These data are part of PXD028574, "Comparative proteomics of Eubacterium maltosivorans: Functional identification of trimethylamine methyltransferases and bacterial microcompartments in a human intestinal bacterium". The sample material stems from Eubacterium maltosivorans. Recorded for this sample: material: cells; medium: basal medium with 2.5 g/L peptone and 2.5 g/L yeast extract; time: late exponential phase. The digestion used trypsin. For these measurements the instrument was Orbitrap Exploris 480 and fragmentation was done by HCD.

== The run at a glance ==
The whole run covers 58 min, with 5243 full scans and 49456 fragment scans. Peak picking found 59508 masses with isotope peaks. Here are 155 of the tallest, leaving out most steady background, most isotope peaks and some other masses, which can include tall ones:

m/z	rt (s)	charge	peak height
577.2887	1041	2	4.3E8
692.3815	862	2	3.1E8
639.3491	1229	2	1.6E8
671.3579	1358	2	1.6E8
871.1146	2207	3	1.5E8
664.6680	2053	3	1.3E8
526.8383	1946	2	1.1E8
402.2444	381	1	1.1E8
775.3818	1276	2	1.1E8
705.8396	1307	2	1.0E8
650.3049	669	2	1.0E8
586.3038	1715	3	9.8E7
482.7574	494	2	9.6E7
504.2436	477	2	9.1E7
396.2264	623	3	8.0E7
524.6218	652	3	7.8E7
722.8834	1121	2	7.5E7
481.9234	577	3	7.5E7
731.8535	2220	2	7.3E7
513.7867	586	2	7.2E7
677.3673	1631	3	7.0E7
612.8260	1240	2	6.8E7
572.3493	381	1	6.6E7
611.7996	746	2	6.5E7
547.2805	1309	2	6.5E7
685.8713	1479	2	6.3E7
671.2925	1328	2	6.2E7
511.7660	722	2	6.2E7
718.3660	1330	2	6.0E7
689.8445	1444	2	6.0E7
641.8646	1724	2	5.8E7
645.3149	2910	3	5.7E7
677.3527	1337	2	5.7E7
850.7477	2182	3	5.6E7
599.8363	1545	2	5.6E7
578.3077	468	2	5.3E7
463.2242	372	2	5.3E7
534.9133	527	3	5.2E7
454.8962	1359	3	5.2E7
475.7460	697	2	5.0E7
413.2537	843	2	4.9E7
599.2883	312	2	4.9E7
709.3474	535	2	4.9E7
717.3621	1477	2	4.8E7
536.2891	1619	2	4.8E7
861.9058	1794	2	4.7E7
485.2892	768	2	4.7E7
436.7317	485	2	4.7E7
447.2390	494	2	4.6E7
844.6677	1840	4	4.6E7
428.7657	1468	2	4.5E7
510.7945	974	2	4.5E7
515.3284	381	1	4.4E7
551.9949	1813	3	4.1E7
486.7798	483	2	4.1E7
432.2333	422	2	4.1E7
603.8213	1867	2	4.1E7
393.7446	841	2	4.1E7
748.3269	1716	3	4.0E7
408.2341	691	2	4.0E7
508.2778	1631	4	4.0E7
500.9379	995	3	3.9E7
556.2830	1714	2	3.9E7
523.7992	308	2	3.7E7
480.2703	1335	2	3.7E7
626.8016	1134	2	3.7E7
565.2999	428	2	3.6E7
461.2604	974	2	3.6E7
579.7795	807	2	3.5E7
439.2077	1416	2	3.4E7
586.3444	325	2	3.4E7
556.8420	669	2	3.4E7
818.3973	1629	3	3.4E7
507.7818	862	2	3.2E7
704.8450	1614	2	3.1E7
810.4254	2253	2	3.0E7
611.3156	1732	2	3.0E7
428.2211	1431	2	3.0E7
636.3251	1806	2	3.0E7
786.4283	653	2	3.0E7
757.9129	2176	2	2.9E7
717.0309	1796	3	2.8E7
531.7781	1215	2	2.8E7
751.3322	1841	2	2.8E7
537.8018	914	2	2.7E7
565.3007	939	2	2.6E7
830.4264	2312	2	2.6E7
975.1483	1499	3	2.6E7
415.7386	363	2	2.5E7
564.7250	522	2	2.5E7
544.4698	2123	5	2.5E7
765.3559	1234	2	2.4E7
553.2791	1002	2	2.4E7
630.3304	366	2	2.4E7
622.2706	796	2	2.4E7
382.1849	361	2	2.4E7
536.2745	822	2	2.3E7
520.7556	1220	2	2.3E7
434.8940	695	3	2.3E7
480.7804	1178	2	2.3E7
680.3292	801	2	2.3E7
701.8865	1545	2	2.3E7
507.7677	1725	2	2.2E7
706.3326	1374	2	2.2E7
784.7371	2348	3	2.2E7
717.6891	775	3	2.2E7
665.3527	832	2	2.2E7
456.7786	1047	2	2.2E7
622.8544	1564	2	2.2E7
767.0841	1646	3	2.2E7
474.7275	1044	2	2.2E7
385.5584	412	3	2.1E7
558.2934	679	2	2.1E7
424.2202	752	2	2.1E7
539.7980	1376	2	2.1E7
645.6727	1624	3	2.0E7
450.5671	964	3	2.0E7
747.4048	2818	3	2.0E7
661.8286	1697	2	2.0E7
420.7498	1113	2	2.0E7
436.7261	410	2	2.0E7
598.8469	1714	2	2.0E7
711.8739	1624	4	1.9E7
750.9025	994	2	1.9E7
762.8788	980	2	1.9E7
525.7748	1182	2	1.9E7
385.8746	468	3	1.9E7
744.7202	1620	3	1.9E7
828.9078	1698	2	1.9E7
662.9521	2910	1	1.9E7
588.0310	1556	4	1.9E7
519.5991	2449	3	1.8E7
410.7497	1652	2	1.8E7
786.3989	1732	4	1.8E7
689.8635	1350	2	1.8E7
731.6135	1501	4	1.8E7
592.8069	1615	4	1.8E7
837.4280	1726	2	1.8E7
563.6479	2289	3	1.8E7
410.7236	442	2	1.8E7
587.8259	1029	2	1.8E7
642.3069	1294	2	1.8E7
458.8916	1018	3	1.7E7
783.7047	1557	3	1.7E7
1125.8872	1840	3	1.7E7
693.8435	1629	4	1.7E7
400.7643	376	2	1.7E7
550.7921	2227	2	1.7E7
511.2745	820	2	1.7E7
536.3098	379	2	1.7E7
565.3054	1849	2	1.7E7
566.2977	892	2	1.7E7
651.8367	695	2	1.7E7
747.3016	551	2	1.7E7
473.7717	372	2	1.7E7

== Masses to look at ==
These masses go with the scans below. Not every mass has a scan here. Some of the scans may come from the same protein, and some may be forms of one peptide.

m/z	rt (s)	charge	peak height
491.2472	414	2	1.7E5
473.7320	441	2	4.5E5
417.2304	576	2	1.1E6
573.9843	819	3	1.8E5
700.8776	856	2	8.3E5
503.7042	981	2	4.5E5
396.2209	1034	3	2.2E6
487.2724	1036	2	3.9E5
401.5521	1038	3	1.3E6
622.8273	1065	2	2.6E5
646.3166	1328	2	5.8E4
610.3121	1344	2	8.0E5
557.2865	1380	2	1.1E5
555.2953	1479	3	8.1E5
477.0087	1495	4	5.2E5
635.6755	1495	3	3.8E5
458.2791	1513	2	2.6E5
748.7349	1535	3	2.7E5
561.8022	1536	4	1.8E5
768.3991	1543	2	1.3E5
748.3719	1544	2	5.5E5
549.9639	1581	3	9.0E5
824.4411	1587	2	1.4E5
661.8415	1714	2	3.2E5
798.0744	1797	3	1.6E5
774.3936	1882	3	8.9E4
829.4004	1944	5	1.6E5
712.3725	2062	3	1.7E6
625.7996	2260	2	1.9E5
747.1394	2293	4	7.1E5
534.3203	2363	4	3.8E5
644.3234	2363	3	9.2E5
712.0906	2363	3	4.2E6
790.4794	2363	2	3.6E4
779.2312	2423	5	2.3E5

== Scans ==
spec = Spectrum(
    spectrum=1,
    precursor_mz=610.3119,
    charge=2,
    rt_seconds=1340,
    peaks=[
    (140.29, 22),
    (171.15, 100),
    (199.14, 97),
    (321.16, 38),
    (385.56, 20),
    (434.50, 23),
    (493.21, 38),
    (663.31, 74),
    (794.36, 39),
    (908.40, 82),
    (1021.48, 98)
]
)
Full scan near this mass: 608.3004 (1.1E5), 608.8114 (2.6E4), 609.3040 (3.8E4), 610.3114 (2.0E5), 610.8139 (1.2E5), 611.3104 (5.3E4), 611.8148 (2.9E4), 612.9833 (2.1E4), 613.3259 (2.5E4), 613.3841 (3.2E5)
Matched peaks: y2 (321.16), y4 (493.21), y6 (663.31), y7 (794.36), y8 (908.40), y9 (1021.48), b2 (199.14), a2 (171.15)
Possible peptides:
1. VVINMGLGDC[+71.0371]K | favoured
Source protein: Large ribosomal subunit protein uL5 (rplE, A0A4P9C8B4), if the peptide is right

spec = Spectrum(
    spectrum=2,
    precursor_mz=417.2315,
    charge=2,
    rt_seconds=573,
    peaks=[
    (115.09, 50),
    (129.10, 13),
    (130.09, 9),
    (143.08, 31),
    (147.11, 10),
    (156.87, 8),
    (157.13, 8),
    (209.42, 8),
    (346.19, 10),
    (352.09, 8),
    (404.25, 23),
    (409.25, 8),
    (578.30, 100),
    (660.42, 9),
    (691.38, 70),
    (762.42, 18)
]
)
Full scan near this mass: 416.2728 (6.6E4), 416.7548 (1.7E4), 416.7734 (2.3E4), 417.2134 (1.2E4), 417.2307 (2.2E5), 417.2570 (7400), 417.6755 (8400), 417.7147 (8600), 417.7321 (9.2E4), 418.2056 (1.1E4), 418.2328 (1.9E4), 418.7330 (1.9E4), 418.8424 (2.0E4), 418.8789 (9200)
Matched peaks: y1 (147.11), y4 (404.25), y5 (578.30), y6 (691.38), y6^2 (346.19), y7 (762.42), b2 (143.08), y1-H2O (129.10), y1-NH3 (130.09), a2 (115.09)
Possible peptides:
1. AAIC[+71.0371]SGLK | probable
Source protein: Acetate kinase (ackA, A0A4P9CFG8)

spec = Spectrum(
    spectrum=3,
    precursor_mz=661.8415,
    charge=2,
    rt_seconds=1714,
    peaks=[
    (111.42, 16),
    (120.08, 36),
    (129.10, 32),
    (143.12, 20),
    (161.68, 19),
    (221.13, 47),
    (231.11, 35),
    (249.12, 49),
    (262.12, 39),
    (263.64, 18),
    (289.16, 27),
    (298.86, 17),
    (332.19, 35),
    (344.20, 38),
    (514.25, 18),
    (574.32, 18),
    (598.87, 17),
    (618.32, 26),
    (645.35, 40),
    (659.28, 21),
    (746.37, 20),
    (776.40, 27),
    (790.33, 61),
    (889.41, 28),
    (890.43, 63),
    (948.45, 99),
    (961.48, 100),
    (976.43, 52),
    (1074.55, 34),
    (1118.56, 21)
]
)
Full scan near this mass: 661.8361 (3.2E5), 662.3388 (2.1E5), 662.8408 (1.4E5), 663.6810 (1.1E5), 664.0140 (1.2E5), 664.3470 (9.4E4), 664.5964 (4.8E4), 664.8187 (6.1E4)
Matched peaks: y4 (332.19), y6 (574.32), y7 (645.35), y8 (776.40), y9 (890.43), y10 (961.48), y11 (1074.55), b2 (249.12), y1-H2O (129.10), b2-H2O (231.11), b3-H2O (344.20), a2 (221.13), F immonium (120.08)
Possible peptides:
1. FTIANMAIEAGGK | secure
Source protein: 3-isopropylmalate dehydratase large subunit (leuC, A0A4P9C8D6)
Further peaks fit a co-eluting peptide: GFGIAMQTLDGGR [z=2] - b3 (262.12), y3 (289.16), y6 (618.32), y9 (948.45), y11 (1118.56)

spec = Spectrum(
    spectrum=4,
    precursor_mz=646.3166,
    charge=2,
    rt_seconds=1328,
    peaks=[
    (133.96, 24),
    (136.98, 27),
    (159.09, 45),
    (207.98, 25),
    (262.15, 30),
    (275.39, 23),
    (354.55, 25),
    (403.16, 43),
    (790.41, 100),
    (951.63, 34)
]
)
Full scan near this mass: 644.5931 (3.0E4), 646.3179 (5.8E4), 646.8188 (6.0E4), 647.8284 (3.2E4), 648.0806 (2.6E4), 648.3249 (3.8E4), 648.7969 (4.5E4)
Matched peaks: y2 (262.15), y8 (790.41), b3 (403.16), W immonium (159.09)
Possible peptides:
1. TDWVTGAAIDSR | probable
Source protein: UDP-N-acetylmuramoyl-tripeptide--D-alanyl-D-alanine ligase (murF, A0A2A5T9Z7)

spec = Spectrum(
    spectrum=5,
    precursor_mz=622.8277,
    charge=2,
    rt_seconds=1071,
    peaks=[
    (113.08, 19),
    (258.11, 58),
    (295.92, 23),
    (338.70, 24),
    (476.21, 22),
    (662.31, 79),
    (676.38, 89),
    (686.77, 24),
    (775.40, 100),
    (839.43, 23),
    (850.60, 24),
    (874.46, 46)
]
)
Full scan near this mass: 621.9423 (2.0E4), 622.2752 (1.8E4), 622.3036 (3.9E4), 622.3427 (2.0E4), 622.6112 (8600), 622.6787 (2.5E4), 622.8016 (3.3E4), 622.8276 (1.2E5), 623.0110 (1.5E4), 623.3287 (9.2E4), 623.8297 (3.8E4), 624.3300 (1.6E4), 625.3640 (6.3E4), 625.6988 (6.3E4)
Matched peaks: y6 (662.31), y7 (775.40), y8 (874.46), b3 (258.11)
Possible peptides:
1. GEALVISTPDSR | probable
Source protein: Acetate kinase (ackA, A0A4P9CFG8)

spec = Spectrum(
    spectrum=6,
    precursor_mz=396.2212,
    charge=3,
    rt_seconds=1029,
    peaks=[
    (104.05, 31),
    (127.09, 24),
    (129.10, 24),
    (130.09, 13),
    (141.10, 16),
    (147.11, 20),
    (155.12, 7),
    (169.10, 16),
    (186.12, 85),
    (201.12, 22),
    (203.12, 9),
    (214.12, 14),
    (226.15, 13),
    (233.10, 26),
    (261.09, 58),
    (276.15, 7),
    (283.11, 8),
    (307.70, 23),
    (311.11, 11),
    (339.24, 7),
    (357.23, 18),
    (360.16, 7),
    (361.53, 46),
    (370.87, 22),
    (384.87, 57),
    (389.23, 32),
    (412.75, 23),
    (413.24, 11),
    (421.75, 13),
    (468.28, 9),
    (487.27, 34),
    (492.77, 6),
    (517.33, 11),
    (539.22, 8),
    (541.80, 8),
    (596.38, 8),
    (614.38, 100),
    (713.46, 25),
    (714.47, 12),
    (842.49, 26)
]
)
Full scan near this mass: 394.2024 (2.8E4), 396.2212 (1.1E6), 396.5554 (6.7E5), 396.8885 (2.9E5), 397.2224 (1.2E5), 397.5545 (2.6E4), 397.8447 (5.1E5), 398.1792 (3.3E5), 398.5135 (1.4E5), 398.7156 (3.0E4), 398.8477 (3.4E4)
Matched peaks: y1 (147.11), y2 (276.15), y3 (389.23), y4 (517.33), y5 (614.38), y5^2 (307.70), y6 (713.46), y6^2 (357.23), y7 (842.49), y7^2 (421.75), y8^2 (487.27), b2 (214.12), y1-H2O (129.10), y1-NH3 (130.09), y5-H2O (596.38), y7-H2O^2 (412.75), y7-NH3^2 (413.24), a2 (186.12), internal PK (226.15), internal ME-CO (233.10), internal ME (261.09), internal PKL (339.24), internal VME (360.16), internal PKLE (468.28), M immonium (104.05)
Possible peptides:
1. NVMEVPKLEK | secure
Source protein: Large ribosomal subunit protein uL5 (rplE, A0A4P9C8B4)

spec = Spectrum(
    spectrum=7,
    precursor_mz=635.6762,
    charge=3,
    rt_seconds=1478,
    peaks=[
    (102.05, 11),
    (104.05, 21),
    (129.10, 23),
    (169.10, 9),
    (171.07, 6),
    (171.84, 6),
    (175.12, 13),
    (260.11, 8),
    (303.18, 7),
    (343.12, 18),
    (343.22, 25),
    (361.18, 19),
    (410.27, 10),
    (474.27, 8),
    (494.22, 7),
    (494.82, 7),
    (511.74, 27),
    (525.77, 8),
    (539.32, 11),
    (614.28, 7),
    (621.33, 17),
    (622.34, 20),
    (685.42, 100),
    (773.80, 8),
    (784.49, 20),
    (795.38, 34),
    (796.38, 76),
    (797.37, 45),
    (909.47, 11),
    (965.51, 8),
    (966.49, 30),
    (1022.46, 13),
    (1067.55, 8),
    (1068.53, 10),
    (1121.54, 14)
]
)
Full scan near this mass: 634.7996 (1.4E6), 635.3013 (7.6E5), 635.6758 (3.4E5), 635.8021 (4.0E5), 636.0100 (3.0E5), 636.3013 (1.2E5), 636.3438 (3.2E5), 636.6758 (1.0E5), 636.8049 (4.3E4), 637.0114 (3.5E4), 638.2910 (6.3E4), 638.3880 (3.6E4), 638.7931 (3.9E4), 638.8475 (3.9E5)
Matched peaks: y6 (685.42), y6^2 (343.22), y7 (784.49), b2 (260.11), b8 (1022.46), b8^2 (511.74), b9 (1121.54), y1-H2O (129.10), E immonium (102.05), M immonium (104.05)
Possible peptides:
1. MQDKYLNEVVPALKEK | probable
Source protein: Large ribosomal subunit protein uL5 (rplE, A0A4P9C8B4)

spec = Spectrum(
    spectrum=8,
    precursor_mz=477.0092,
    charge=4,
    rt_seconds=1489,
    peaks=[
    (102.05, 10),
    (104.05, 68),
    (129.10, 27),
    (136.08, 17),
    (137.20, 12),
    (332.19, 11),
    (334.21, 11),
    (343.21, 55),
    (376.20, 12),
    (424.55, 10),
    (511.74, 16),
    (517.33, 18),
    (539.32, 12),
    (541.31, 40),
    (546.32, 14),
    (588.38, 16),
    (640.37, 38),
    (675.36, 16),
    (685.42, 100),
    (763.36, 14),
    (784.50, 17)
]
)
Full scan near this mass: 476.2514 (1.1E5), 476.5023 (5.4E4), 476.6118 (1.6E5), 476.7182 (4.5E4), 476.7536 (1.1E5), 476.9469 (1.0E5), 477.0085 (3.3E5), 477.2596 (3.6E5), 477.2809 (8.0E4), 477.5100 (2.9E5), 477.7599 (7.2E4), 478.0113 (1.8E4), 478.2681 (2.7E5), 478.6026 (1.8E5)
The same neutral mass as scan 7, at another charge and at about the same time. Recurring here: scan 7's b8^2, y6, y6^2 and y7.
Matched peaks: y4 (517.33), y5 (588.38), y6 (685.42), y6^2 (343.21), y7 (784.50), b8^2 (511.74), y1-H2O (129.10), y6-H2O^2 (334.21), internal PALKE (539.32), E immonium (102.05), M immonium (104.05), Y immonium (136.08)
Possible peptides:
1. MQDKYLNEVVPALKEK | probable
Source protein: Large ribosomal subunit protein uL5 (rplE, A0A4P9C8B4)
Further peaks fit a co-eluting peptide: RLAEAVIETIGQK [z=3] - y3 (332.19), b5 (541.31), b6 (640.37), y6 (675.36)

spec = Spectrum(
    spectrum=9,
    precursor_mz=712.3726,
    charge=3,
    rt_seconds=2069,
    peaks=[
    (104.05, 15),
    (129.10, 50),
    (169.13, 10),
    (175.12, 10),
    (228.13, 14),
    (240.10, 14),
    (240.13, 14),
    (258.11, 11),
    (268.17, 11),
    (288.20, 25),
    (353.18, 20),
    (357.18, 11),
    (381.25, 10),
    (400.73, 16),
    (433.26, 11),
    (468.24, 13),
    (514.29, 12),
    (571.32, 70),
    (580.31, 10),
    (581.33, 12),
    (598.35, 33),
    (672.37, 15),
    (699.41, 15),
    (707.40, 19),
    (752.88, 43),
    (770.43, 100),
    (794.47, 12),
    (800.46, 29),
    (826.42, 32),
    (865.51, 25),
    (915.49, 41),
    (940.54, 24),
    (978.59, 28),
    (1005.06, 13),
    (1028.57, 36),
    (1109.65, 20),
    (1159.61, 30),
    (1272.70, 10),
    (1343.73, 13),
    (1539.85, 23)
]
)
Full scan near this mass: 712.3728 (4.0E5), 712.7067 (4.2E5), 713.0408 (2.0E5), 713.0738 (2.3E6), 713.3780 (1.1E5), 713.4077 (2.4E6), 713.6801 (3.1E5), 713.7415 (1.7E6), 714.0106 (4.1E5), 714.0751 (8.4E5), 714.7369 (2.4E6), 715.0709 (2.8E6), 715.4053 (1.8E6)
Matched peaks: y1 (175.12), y2 (288.20), y12^2 (752.88), y13^2 (826.42), b2 (258.11), b2-H2O (240.10), b3-H2O (353.18)
Possible peptides:
1. EQLIFPEIDYDKVEQIR | probable
Source protein: Large ribosomal subunit protein uL5 (rplE, A0A4P9C8B4)
Further peaks fit a co-eluting peptide: KELNIPVALMLDTKGPEIR [z=3] - y4 (514.29), y5 (571.32), b5 (598.35), b7 (794.47), y7 (800.46), b8 (865.51), y8 (915.49), b9 (978.59), y9 (1028.57), y10 (1159.61), y11 (1272.70), y12 (1343.73), y14 (1539.85)

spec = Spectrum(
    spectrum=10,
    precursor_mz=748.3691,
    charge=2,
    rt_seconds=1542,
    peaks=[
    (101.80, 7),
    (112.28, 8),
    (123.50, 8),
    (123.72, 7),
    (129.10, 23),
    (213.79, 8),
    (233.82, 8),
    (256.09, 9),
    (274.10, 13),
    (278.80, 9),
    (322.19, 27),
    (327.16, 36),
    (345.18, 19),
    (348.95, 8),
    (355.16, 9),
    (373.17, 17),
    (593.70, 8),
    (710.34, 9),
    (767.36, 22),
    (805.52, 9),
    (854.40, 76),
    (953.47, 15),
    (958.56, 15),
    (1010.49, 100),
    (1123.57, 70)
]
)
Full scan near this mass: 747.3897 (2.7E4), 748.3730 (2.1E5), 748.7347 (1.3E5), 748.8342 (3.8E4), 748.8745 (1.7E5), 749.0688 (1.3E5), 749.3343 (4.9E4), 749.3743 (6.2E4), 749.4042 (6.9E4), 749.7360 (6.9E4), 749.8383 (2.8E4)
Matched peaks: y2 (322.19), y6 (710.34), y7 (767.36), y8 (854.40), y9 (953.47), y10 (1010.49), y11 (1123.57), b3 (274.10), b4 (373.17), b3-H2O (256.09), b4-H2O (355.16)
Possible peptides:
1. ESGVLGVSGVSSDFR | secure
Source protein: Acetate kinase (ackA, A0A4P9CFG8)

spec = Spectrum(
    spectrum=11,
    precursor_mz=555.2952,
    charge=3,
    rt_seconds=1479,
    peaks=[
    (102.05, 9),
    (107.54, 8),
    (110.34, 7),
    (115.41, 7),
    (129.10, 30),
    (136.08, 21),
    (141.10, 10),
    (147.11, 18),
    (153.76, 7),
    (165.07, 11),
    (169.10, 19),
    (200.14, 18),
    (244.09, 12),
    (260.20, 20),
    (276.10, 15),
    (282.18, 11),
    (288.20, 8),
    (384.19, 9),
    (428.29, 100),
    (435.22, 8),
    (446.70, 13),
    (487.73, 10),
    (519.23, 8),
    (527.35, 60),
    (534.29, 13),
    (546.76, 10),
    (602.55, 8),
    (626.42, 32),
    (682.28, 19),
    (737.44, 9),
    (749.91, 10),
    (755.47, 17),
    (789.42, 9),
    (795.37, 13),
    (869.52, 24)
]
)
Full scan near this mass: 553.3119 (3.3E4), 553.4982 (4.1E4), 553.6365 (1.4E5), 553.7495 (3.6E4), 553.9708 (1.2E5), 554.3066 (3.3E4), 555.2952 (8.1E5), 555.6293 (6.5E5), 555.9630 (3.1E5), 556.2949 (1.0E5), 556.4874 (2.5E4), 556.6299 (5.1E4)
Matched peaks: y1 (147.11), y2 (260.20), y4 (428.29), y5 (527.35), y6 (626.42), y7 (755.47), y8 (869.52), b2 (276.10), b4 (519.23), b5 (682.28), b6 (795.37), y1-H2O (129.10), y13-H2O^2 (749.91), b7-NH3^2 (446.70), internal PA-CO (141.10), internal PA (169.10), internal QD (244.09), internal PAL (282.18), E immonium (102.05), Y immonium (136.08)
Possible peptides:
1. M[+15.9949]QDKYLNEVVPALK | secure
Source protein: Large ribosomal subunit protein uL5 (rplE, A0A4P9C8B4)

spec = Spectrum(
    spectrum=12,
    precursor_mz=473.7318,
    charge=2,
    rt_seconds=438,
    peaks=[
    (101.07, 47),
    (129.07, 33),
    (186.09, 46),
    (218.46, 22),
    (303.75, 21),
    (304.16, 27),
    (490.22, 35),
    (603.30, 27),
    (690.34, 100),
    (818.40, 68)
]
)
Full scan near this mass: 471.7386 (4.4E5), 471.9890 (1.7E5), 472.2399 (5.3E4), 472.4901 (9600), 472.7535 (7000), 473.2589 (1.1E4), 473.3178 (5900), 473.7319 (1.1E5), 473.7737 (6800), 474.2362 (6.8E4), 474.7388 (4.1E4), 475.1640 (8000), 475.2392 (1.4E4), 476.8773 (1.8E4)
Matched peaks: y2 (304.16), y4 (490.22), y6 (690.34), y8 (818.40), b2 (129.07), b3 (186.09), a2 (101.07)
Possible peptides:
1. GAGASLADER | secure
Source protein: UDP-N-acetylmuramoyl-tripeptide--D-alanyl-D-alanine ligase (murF, A0A2A5T9Z7)

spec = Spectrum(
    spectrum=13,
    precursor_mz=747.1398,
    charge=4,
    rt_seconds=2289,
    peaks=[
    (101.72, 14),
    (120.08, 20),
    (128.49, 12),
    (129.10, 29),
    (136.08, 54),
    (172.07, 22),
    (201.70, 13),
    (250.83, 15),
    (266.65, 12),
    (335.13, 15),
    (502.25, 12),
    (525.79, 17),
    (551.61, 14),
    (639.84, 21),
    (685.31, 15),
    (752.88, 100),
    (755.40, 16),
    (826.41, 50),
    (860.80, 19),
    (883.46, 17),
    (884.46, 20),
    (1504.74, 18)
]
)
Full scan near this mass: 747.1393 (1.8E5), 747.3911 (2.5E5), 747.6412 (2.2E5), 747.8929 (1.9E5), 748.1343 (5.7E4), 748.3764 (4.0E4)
Matched peaks: y8^2 (525.79), y10^2 (639.84), y12 (1504.74), y12^2 (752.88), y12^3 (502.25), y13^2 (826.41), y21^3 (860.80), y22^3 (884.46), b2 (172.07), b3 (335.13), F immonium (120.08), Y immonium (136.08)
Possible peptides:
1. GNYAFGIKEQLIFPEIDYDKVEQIR | probable
Source protein: Large ribosomal subunit protein uL5 (rplE, A0A4P9C8B4)

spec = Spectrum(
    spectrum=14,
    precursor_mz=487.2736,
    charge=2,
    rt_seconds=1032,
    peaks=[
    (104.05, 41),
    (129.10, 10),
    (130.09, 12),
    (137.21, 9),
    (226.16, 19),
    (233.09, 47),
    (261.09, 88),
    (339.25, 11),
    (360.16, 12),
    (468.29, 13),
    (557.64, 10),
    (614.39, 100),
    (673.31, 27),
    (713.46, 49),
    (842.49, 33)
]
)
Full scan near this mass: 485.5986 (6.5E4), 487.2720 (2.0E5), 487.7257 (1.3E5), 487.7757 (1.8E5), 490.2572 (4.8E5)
Compared with scan 6, this peptide measures about 213.11 Da lighter. Shared peaks include scan 6's y5, y6 and y7.
Matched peaks: y5 (614.39), y6 (713.46), y7 (842.49), b2 (261.09), b3 (360.16), y1-H2O (129.10), y1-NH3 (130.09), a2 (233.09), internal PK (226.16), M immonium (104.05)
Possible peptides:
1. MEVPKLEK | favoured
Source protein: Large ribosomal subunit protein uL5 (rplE, A0A4P9C8B4), if the peptide is right

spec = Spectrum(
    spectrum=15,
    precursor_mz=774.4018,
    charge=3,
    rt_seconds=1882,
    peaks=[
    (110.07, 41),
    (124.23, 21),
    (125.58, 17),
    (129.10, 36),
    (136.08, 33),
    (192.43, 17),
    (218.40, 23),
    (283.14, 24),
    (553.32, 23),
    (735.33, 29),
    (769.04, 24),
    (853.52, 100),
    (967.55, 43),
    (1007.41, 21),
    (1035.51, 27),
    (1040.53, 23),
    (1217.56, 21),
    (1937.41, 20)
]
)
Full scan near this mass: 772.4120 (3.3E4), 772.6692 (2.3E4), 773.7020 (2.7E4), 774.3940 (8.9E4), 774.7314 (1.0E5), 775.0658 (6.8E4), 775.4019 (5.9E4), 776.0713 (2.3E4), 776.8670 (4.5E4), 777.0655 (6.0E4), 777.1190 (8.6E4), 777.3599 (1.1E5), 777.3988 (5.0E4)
Matched peaks: y8 (853.52), y9 (967.55), b9 (1007.41), b11 (1217.56), internal NPA (283.14), H immonium (110.07)
Possible peptides:
1. KMEDCSELAPLHNPANLIGIR | uncertain
Source protein: Acetate kinase (ackA, A0A4P9CFG8), if the peptide is right

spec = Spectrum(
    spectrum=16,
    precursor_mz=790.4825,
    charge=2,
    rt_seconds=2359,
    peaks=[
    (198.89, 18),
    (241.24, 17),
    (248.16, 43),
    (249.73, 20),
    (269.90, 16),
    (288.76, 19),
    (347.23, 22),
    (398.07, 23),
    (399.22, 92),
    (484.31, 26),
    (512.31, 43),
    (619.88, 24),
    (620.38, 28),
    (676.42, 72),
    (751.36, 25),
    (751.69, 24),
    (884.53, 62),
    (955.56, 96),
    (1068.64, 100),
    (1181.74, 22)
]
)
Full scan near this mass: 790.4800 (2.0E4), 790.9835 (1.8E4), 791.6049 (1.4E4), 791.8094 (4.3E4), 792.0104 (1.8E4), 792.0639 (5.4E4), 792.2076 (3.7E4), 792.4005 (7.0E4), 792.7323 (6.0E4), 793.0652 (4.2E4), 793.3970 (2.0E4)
Matched peaks: y2 (248.16), y3 (347.23), y8 (884.53), y9 (955.56), y10 (1068.64), y11 (1181.74), y12^2 (619.88), y13^2 (676.42), b4 (399.22), b5 (512.31), a5 (484.31)
Possible peptides:
1. IDLGIIAGQRPVVTK | secure
Source protein: Large ribosomal subunit protein uL5 (rplE, A0A4P9C8B4)

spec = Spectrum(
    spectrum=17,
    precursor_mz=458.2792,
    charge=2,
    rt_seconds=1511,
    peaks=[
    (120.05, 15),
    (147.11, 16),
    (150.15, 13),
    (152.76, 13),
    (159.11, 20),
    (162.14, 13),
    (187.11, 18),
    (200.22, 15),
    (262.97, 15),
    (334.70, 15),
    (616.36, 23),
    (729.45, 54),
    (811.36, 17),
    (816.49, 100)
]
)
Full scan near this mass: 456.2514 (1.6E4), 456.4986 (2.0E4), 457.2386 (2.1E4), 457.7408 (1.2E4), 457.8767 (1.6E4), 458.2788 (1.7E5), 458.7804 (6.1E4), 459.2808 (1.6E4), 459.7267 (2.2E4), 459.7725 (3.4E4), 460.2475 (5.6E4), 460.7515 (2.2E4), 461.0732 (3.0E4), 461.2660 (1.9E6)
Matched peaks: y1 (147.11), y5 (616.36), y6 (729.45), y7 (816.49), b2 (187.11), a2 (159.11)
Possible peptides:
1. VSLEQLVK | secure
Source protein: UDP-N-acetylmuramoyl-tripeptide--D-alanyl-D-alanine ligase (murF, A0A2A5T9Z7)

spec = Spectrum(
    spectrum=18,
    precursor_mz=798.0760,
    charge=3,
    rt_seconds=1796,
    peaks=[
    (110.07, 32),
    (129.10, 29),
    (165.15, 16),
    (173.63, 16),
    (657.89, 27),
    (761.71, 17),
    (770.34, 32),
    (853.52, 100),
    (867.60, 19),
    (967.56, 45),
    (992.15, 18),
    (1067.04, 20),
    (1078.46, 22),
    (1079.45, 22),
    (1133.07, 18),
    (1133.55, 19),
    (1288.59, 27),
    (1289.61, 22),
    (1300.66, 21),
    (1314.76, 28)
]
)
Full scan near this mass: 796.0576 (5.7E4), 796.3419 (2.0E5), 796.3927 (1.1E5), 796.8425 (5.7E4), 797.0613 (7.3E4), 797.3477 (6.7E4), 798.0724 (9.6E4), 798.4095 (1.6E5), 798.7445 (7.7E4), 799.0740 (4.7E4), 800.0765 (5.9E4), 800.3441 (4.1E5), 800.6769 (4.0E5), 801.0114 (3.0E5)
Matched peaks: y8 (853.52), y9 (967.56), y12 (1314.76), y12^2 (657.89), y19^2 (1067.04), b9 (1078.46), b11 (1288.59), b13^2 (770.34), H immonium (110.07)
Possible peptides:
1. KMEDC[+71.0371]SELAPLHNPANLIGIR | outside chance
Source protein: Acetate kinase (ackA, A0A4P9CFG8), if the peptide is right

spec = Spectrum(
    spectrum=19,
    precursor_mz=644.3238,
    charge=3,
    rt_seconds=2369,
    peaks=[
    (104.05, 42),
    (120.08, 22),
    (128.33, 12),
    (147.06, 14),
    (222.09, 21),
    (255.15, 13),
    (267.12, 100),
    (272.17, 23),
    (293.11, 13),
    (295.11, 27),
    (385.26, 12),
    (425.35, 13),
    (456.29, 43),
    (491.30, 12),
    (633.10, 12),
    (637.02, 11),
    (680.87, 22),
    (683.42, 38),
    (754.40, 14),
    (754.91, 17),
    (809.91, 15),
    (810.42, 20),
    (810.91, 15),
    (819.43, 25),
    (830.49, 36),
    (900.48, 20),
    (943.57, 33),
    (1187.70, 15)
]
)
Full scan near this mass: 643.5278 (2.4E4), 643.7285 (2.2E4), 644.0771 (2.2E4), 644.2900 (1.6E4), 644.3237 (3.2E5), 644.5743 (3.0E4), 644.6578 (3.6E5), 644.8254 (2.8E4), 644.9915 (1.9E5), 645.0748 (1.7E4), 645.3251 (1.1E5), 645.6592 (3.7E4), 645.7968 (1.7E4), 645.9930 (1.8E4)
Matched peaks: y2 (272.17), y3 (385.26), y4 (456.29), y6 (683.42), y7 (830.49), y8 (943.57), y11^2 (680.87), y12^2 (754.40), y14^2 (900.48), b2 (295.11), y2-NH3 (255.15), y13-H2O^2 (809.91), y13-NH3^2 (810.42), a2 (267.12), internal YE (293.11), M immonium (104.05), F immonium (120.08), y12^2 isotope (754.91)
Possible peptides:
1. MYEFC[+71.0371]DKLFNIALPR | favoured
Source protein: Large ribosomal subunit protein uL5 (rplE, A0A4P9C8B4), if the peptide is right

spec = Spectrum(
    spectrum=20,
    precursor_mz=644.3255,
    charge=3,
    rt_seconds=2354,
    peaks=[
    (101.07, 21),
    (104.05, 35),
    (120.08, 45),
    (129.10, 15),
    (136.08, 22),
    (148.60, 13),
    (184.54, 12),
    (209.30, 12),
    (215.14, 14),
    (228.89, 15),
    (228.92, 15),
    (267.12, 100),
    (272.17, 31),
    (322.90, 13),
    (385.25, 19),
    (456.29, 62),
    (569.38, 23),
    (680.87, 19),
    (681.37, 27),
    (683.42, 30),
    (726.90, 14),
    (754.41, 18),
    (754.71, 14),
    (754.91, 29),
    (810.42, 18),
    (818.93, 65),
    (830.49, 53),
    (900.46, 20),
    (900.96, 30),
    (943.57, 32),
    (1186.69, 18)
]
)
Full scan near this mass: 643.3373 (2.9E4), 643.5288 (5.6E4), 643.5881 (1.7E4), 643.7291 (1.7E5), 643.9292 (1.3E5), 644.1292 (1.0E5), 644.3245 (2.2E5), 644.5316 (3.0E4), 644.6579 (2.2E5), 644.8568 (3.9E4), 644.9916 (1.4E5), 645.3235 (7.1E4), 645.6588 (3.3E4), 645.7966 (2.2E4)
Matched peaks: y2 (272.17), y3 (385.25), y4 (456.29), y5 (569.38), y6 (683.42), y7 (830.49), y8 (943.57), y10 (1186.69), y11^2 (680.87), y12^2 (754.41), y13^2 (818.93), y14^2 (900.46), y13-NH3^2 (810.42), a2 (267.12), M immonium (104.05), F immonium (120.08), Y immonium (136.08), y11^2 isotope (681.37), y12^2 isotope (754.91), y14^2 isotope (900.96)
Possible peptides:
1. MYEFC[+71.0371]DKLFNIALPR | probable
Source protein: Large ribosomal subunit protein uL5 (rplE, A0A4P9C8B4)

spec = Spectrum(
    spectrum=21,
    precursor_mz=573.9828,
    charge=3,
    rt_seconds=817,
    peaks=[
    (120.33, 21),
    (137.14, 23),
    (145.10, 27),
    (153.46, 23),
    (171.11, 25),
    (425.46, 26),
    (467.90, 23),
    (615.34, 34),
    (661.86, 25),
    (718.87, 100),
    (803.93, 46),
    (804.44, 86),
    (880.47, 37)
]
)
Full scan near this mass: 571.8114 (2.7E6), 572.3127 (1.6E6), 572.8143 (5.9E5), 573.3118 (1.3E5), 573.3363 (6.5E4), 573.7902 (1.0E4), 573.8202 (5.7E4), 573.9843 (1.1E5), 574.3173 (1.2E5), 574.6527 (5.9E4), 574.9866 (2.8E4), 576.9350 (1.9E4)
Matched peaks: y6 (615.34), y8 (880.47), y14^2 (718.87), y16^2 (803.93), b2 (171.11), y16^2 isotope (804.44)
Possible peptides:
1. IGIDGSVVVHQPAGKDK | probable
Source protein: Acetate kinase (ackA, A0A4P9CFG8)

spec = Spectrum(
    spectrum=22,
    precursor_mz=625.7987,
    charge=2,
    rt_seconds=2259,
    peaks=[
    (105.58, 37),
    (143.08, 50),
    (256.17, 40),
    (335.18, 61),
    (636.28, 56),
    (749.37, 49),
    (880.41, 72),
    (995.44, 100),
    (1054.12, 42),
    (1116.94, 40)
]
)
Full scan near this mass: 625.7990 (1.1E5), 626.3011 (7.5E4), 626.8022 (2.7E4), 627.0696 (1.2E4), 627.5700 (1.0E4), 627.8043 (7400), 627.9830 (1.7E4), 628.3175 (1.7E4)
Matched peaks: y3 (335.18), y5 (636.28), y6 (749.37), y7 (880.41), y8 (995.44), b2 (143.08), b3 (256.17)
Possible peptides:
1. AALDMLWDMGK | secure
Source protein: UDP-N-acetylmuramoyl-tripeptide--D-alanyl-D-alanine ligase (murF, A0A2A5T9Z7)

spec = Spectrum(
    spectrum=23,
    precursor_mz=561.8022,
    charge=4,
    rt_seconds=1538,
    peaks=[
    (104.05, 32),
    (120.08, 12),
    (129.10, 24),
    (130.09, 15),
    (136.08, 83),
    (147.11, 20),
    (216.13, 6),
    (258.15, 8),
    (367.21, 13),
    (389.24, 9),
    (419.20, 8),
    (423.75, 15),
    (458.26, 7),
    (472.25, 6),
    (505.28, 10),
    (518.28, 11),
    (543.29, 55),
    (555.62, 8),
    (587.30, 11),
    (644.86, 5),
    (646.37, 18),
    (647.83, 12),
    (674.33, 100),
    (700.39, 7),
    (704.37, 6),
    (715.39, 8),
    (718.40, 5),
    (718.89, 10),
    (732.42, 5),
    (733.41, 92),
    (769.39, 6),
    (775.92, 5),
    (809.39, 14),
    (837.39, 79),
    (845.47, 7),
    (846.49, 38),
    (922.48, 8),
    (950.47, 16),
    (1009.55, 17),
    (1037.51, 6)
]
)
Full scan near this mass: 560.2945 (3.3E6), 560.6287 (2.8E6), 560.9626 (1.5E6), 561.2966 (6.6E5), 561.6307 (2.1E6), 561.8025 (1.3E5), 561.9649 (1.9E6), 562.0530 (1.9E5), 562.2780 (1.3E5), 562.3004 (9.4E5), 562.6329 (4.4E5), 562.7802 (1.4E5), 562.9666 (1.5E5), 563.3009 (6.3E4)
Matched peaks: y1 (147.11), y7 (845.47), y1-H2O (129.10), y1-NH3 (130.09), F immonium (120.08)
Possible peptides:
1. TVHGAETFASSVVINDEVIKK | uncertain
Source protein: Acetate kinase (ackA, A0A4P9CFG8), if the peptide is right
Further peaks fit a co-eluting peptide: TRDVAMYISKELEK [z=3] - y3 (389.24), b4 (472.25), y4 (518.28), b5 (543.29), b6 (674.33), y6 (733.41), b7 (837.39), y7 (846.49), b8 (950.47), y8 (1009.55), b9 (1037.51)

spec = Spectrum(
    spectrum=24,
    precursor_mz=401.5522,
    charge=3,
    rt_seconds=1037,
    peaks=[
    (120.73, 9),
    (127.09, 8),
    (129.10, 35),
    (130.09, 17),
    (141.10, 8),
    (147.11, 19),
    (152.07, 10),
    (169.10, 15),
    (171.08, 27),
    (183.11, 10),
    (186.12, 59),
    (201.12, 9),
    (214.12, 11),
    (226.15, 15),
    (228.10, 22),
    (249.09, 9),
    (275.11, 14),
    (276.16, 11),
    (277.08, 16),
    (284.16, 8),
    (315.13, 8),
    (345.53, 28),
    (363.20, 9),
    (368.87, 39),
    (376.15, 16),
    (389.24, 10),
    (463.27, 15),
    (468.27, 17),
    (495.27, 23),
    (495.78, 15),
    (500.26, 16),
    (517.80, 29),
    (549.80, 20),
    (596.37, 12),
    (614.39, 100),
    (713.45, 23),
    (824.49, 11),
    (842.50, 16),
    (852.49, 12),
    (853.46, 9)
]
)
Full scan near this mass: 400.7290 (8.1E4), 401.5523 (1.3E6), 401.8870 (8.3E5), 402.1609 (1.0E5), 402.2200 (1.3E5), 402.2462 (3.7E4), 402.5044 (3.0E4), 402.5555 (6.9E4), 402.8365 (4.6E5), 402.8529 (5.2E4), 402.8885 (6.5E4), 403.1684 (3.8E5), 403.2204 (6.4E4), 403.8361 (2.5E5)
Against scan 6, the neutral mass is about 15.99 Da heavier. Shared peaks include scan 6's b2, y1, y2, y3, y5, y6 and y7. Shifted by that mass, divided by the ion's charge: that scan's y8^2 to 495.27.
Matched peaks: y1 (147.11), y2 (276.16), y3 (389.24), y5 (614.39), y6 (713.45), y7 (842.50), y8^2 (495.27), b2 (214.12), y1-H2O (129.10), y1-NH3 (130.09), y5-H2O (596.37), y7-H2O (824.49), a2 (186.12), internal PK (226.15), internal VM[+15.9949]E (376.15)
Possible peptides:
1. NVM[+15.9949]EVPKLEK | secure
Source protein: Large ribosomal subunit protein uL5 (rplE, A0A4P9C8B4)

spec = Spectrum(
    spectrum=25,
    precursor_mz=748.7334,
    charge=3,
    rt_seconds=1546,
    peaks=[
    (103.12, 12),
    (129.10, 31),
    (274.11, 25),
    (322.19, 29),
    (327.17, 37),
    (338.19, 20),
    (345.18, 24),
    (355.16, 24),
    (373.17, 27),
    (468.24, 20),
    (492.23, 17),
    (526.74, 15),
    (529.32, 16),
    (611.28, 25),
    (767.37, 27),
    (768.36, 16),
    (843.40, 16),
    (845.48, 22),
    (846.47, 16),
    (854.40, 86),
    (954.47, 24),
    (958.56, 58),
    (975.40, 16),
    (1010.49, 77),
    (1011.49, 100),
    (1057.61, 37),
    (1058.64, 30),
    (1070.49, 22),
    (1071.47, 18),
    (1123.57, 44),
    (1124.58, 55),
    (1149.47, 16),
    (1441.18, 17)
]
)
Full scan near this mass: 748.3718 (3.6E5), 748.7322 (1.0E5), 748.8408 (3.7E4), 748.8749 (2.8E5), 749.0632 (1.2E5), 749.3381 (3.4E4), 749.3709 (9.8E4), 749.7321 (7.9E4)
Matched peaks: y7 (845.48), y8 (958.56), y9 (1057.61), y9^2 (529.32), b3 (338.19), b8 (843.40), y1-H2O (129.10), b10-H2O^2 (492.23), b11-H2O (1070.49), internal ASSV (345.18)
Possible peptides:
1. TVHGAETFASSVVINDEVIKK | probable
Source protein: Acetate kinase (ackA, A0A4P9CFG8)
Further peaks fit a co-eluting peptide: ESGVLGVSGVSSDFR [z=2] - b3 (274.11), y2 (322.19), b4 (373.17), y5 (611.28), y7 (767.37), y10 (1010.49), y11 (1123.57)

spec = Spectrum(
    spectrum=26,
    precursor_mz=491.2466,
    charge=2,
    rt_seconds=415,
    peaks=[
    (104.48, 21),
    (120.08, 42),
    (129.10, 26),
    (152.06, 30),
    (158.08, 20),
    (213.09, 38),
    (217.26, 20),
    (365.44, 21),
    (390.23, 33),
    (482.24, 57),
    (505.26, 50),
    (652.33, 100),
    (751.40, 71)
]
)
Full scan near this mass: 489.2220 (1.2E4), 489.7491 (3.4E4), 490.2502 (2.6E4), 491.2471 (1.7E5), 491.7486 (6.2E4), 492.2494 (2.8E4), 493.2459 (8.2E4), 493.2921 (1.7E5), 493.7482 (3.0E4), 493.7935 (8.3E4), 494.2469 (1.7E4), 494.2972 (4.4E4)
Matched peaks: y3 (390.23), y4 (505.26), y5 (652.33), y6 (751.40), y1-H2O (129.10), b2-H2O (213.09), p-H2O^2 (482.24), F immonium (120.08)
Possible peptides:
1. ETVFDKDK | secure
Source protein: 3-isopropylmalate dehydratase large subunit (leuC, A0A4P9C8D6)

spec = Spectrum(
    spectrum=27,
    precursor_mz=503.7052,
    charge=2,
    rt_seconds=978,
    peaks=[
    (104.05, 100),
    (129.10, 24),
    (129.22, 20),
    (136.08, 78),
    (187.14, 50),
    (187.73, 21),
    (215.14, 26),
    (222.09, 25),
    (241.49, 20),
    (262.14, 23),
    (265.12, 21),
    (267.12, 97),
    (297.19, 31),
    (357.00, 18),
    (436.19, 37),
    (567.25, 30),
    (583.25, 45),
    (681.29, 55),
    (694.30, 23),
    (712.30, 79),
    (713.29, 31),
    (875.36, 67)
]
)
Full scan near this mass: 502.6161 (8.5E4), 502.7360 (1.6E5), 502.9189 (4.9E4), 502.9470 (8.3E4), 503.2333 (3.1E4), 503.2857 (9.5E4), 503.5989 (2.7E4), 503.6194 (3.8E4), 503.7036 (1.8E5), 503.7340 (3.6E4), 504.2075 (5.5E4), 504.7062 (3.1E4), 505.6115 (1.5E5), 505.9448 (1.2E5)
Matched peaks: y2 (262.14), y3 (436.19), y4 (583.25), y5 (712.30), y6 (875.36), y1-H2O (129.10), y5-H2O (694.30), a2 (267.12), M immonium (104.05), Y immonium (136.08)
Possible peptides:
1. MYEFC[+71.0371]DK | probable
Source protein: Large ribosomal subunit protein uL5 (rplE, A0A4P9C8B4)

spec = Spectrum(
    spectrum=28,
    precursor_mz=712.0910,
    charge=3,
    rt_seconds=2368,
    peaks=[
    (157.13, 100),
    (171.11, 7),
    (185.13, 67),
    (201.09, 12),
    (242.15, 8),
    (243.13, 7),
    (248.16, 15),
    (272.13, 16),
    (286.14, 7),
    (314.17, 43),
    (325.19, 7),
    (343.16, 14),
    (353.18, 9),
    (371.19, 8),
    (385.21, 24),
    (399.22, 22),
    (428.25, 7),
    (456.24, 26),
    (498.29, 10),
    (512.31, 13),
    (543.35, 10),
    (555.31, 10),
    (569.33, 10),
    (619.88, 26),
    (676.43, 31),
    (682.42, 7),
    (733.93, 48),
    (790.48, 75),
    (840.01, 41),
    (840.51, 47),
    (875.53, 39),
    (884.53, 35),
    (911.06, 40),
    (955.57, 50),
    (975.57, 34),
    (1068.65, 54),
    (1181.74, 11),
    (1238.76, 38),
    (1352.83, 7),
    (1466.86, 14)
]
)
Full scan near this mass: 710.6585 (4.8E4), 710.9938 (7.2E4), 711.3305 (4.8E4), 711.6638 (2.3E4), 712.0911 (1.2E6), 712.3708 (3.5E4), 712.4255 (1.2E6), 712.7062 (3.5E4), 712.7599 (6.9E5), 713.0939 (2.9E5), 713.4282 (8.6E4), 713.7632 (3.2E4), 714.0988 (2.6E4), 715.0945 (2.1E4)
Relative to scan 16, this peptide measures about 554.30 Da heavier. The two peak together, so the shorter may have broken off the longer in the ion source. Shared peaks include scan 16's y2, y8, y9, y10, y11, y12^2 and y13^2.
Matched peaks: y2 (248.16), y5 (543.35), y8 (884.53), y9 (955.57), y10 (1068.65), y11 (1181.74), y12 (1238.76), y12^2 (619.88), y13^2 (676.43), y14 (1466.86), y14^2 (733.93), y15^2 (790.48), y16^2 (840.01), y17^2 (875.53), y18^2 (911.06), y19^2 (975.57), b2 (185.13), b3 (314.17), b4 (385.21), b5 (456.24), b6 (555.31), y6-NH3 (682.42), a2 (157.13), a5 (428.25), internal AV (171.11), internal EA (201.09), internal AAV (242.15), internal LE (243.13), internal EAA (272.13), internal DLG (286.14), internal AVID (399.22), y16^2 isotope (840.51)
Possible peptides:
1. ALEAAVIDLGIIAGQRPVVTK | secure
Source protein: Large ribosomal subunit protein uL5 (rplE, A0A4P9C8B4)

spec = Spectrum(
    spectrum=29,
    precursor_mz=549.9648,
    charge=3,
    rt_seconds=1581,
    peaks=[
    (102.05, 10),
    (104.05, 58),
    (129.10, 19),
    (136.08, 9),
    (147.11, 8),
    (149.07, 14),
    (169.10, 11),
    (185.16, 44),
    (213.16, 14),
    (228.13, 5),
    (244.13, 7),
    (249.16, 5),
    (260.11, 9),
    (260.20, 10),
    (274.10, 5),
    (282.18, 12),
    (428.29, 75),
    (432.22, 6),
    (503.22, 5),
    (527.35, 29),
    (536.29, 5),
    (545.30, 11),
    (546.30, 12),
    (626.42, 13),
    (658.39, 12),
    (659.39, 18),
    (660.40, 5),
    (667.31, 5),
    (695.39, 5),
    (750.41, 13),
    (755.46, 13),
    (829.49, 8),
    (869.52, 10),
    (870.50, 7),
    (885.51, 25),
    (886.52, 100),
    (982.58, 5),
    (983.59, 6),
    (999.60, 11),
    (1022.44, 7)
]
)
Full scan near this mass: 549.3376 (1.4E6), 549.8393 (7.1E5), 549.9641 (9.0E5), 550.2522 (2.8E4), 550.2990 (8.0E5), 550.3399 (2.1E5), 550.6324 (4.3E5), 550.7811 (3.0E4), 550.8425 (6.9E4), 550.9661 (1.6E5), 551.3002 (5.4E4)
Relative to scan 11, this peptide measures about 15.99 Da lighter. The peaks in common include scan 11's y1, y2, y4, y5, y6, y7 and y8. Shifted by that mass: scan 11's b2 to 260.11, b4 to 503.22.
Matched peaks: y1 (147.11), y2 (260.20), y4 (428.29), y5 (527.35), y6 (626.42), y7 (755.46), y8 (869.52), y9 (982.58), b2 (260.11), b4 (503.22), y1-H2O (129.10), y13-NH3^2 (750.41), internal PAL (282.18), E immonium (102.05), M immonium (104.05), Y immonium (136.08), y9 isotope (983.59)
Possible peptides:
1. MQDKYLNEVVPALK | secure
Source protein: Large ribosomal subunit protein uL5 (rplE, A0A4P9C8B4)
Further peaks fit a co-eluting peptide: VLGGLLIQER [z=2] - b2 (213.16), y3 (432.22), y4 (545.30), y5 (658.39), y8 (885.51)

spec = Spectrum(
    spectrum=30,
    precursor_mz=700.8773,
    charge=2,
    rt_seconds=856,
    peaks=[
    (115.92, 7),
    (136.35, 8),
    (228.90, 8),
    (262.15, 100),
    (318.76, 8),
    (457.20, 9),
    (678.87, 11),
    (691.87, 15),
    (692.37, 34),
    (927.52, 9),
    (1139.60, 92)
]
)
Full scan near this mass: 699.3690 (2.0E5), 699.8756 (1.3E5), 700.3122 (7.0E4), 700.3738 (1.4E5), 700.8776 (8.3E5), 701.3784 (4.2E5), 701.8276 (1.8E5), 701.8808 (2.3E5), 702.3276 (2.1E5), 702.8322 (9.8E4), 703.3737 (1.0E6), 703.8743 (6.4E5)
Matched peaks: y2 (262.15), b9 (927.52), b11 (1139.60), y4-NH3 (457.20), p-H2O^2 (691.87), p-NH3^2 (692.37)
Possible peptides:
1. RGEALVISTPDSR | uncertain
Source protein: Acetate kinase (ackA, A0A4P9CFG8), if the peptide is right

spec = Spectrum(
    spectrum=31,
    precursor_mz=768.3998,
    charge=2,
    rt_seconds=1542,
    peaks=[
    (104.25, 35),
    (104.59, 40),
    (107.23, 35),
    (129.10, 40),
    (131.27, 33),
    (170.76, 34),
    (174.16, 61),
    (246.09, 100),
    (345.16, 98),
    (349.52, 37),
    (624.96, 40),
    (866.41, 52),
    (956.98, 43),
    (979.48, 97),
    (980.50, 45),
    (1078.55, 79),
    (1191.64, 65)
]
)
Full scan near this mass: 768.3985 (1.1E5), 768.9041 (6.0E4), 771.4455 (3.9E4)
Matched peaks: y8 (866.41), y9 (979.48), y10 (1078.55), y11 (1191.64), b2 (246.09), b3 (345.16), y1-H2O (129.10)
Possible peptides:
1. MNVLVINC[+71.0371]GSSSLK | outside chance
Source protein: Acetate kinase (ackA, A0A4P9CFG8), if the peptide is right

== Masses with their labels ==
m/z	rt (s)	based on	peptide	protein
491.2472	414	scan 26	ETVFDKDK	leuC
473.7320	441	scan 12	GAGASLADER	murF
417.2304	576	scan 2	AAIC[+71.0371]SGLK	ackA
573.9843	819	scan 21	IGIDGSVVVHQPAGKDK	ackA
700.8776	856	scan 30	RGEALVISTPDSR (uncertain)	ackA, if the peptide is right
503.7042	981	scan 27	MYEFC[+71.0371]DK	rplE
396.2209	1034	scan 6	NVMEVPKLEK	rplE
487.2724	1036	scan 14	MEVPKLEK (uncertain)	rplE, if the peptide is right
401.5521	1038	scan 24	NVM[+15.9949]EVPKLEK	rplE
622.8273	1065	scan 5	GEALVISTPDSR	ackA
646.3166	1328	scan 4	TDWVTGAAIDSR	murF
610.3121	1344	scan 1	VVINMGLGDC[+71.0371]K (uncertain)	rplE, if the peptide is right
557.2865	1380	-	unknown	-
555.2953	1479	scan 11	M[+15.9949]QDKYLNEVVPALK	rplE
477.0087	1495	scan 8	MQDKYLNEVVPALKEK	rplE
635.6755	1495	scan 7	MQDKYLNEVVPALKEK	rplE
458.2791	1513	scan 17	VSLEQLVK	murF
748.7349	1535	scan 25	TVHGAETFASSVVINDEVIKK	ackA
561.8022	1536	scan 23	TVHGAETFASSVVINDEVIKK (uncertain)	ackA, if the peptide is right
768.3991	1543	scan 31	MNVLVINC[+71.0371]GSSSLK (only a guess)	ackA, if the peptide is right
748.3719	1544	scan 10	ESGVLGVSGVSSDFR	ackA
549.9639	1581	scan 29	MQDKYLNEVVPALK	rplE
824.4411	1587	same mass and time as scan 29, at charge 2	MQDKYLNEVVPALK	rplE
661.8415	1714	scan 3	FTIANMAIEAGGK	leuC
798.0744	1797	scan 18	KMEDC[+71.0371]SELAPLHNPANLIGIR (only a guess)	ackA, if the peptide is right
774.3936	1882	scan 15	KMEDCSELAPLHNPANLIGIR (uncertain)	ackA, if the peptide is right
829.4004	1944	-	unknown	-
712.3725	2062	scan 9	EQLIFPEIDYDKVEQIR	rplE
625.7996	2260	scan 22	AALDMLWDMGK	murF
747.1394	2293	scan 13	GNYAFGIKEQLIFPEIDYDKVEQIR	rplE
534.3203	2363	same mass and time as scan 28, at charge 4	ALEAAVIDLGIIAGQRPVVTK	rplE
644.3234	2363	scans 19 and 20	MYEFC[+71.0371]DKLFNIALPR	rplE
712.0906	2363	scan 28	ALEAAVIDLGIIAGQRPVVTK	rplE
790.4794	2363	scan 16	IDLGIIAGQRPVVTK	rplE
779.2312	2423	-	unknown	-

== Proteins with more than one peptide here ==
- Scans 2, 5, 10, 21 and 25: 5 peptides of Acetate kinase (ackA, A0A4P9CFG8). These scans cover residues 34-50, 92-112, 270-284, 340-347 and 362-373 of its 396 residues. Scans 15, 18, 23, 30 and 31 may belong here too.
- Scans 3 and 26: 2 peptides of 3-isopropylmalate dehydratase large subunit (leuC, A0A4P9C8D6). These scans cover residues 52-59 and 212-224 of its 420 residues.
- Scans 4, 12, 17 and 22: 4 peptides of UDP-N-acetylmuramoyl-tripeptide--D-alanyl-D-alanine ligase (murF, A0A2A5T9Z7). These scans cover residues 4-11, 23-34, 342-352 and 401-410 of its 453 residues.
- Scans 6, 7, 8, 9, 11, 13, 16, 20, 24, 27, 28 and 29: 9 peptides of Large ribosomal subunit protein uL5 (rplE, A0A4P9C8B4). These scans cover residues 4-19, 24-33, 49-69, 96-110 and 126-150 of its 179 residues. Scans 1, 14 and 19 may belong here too.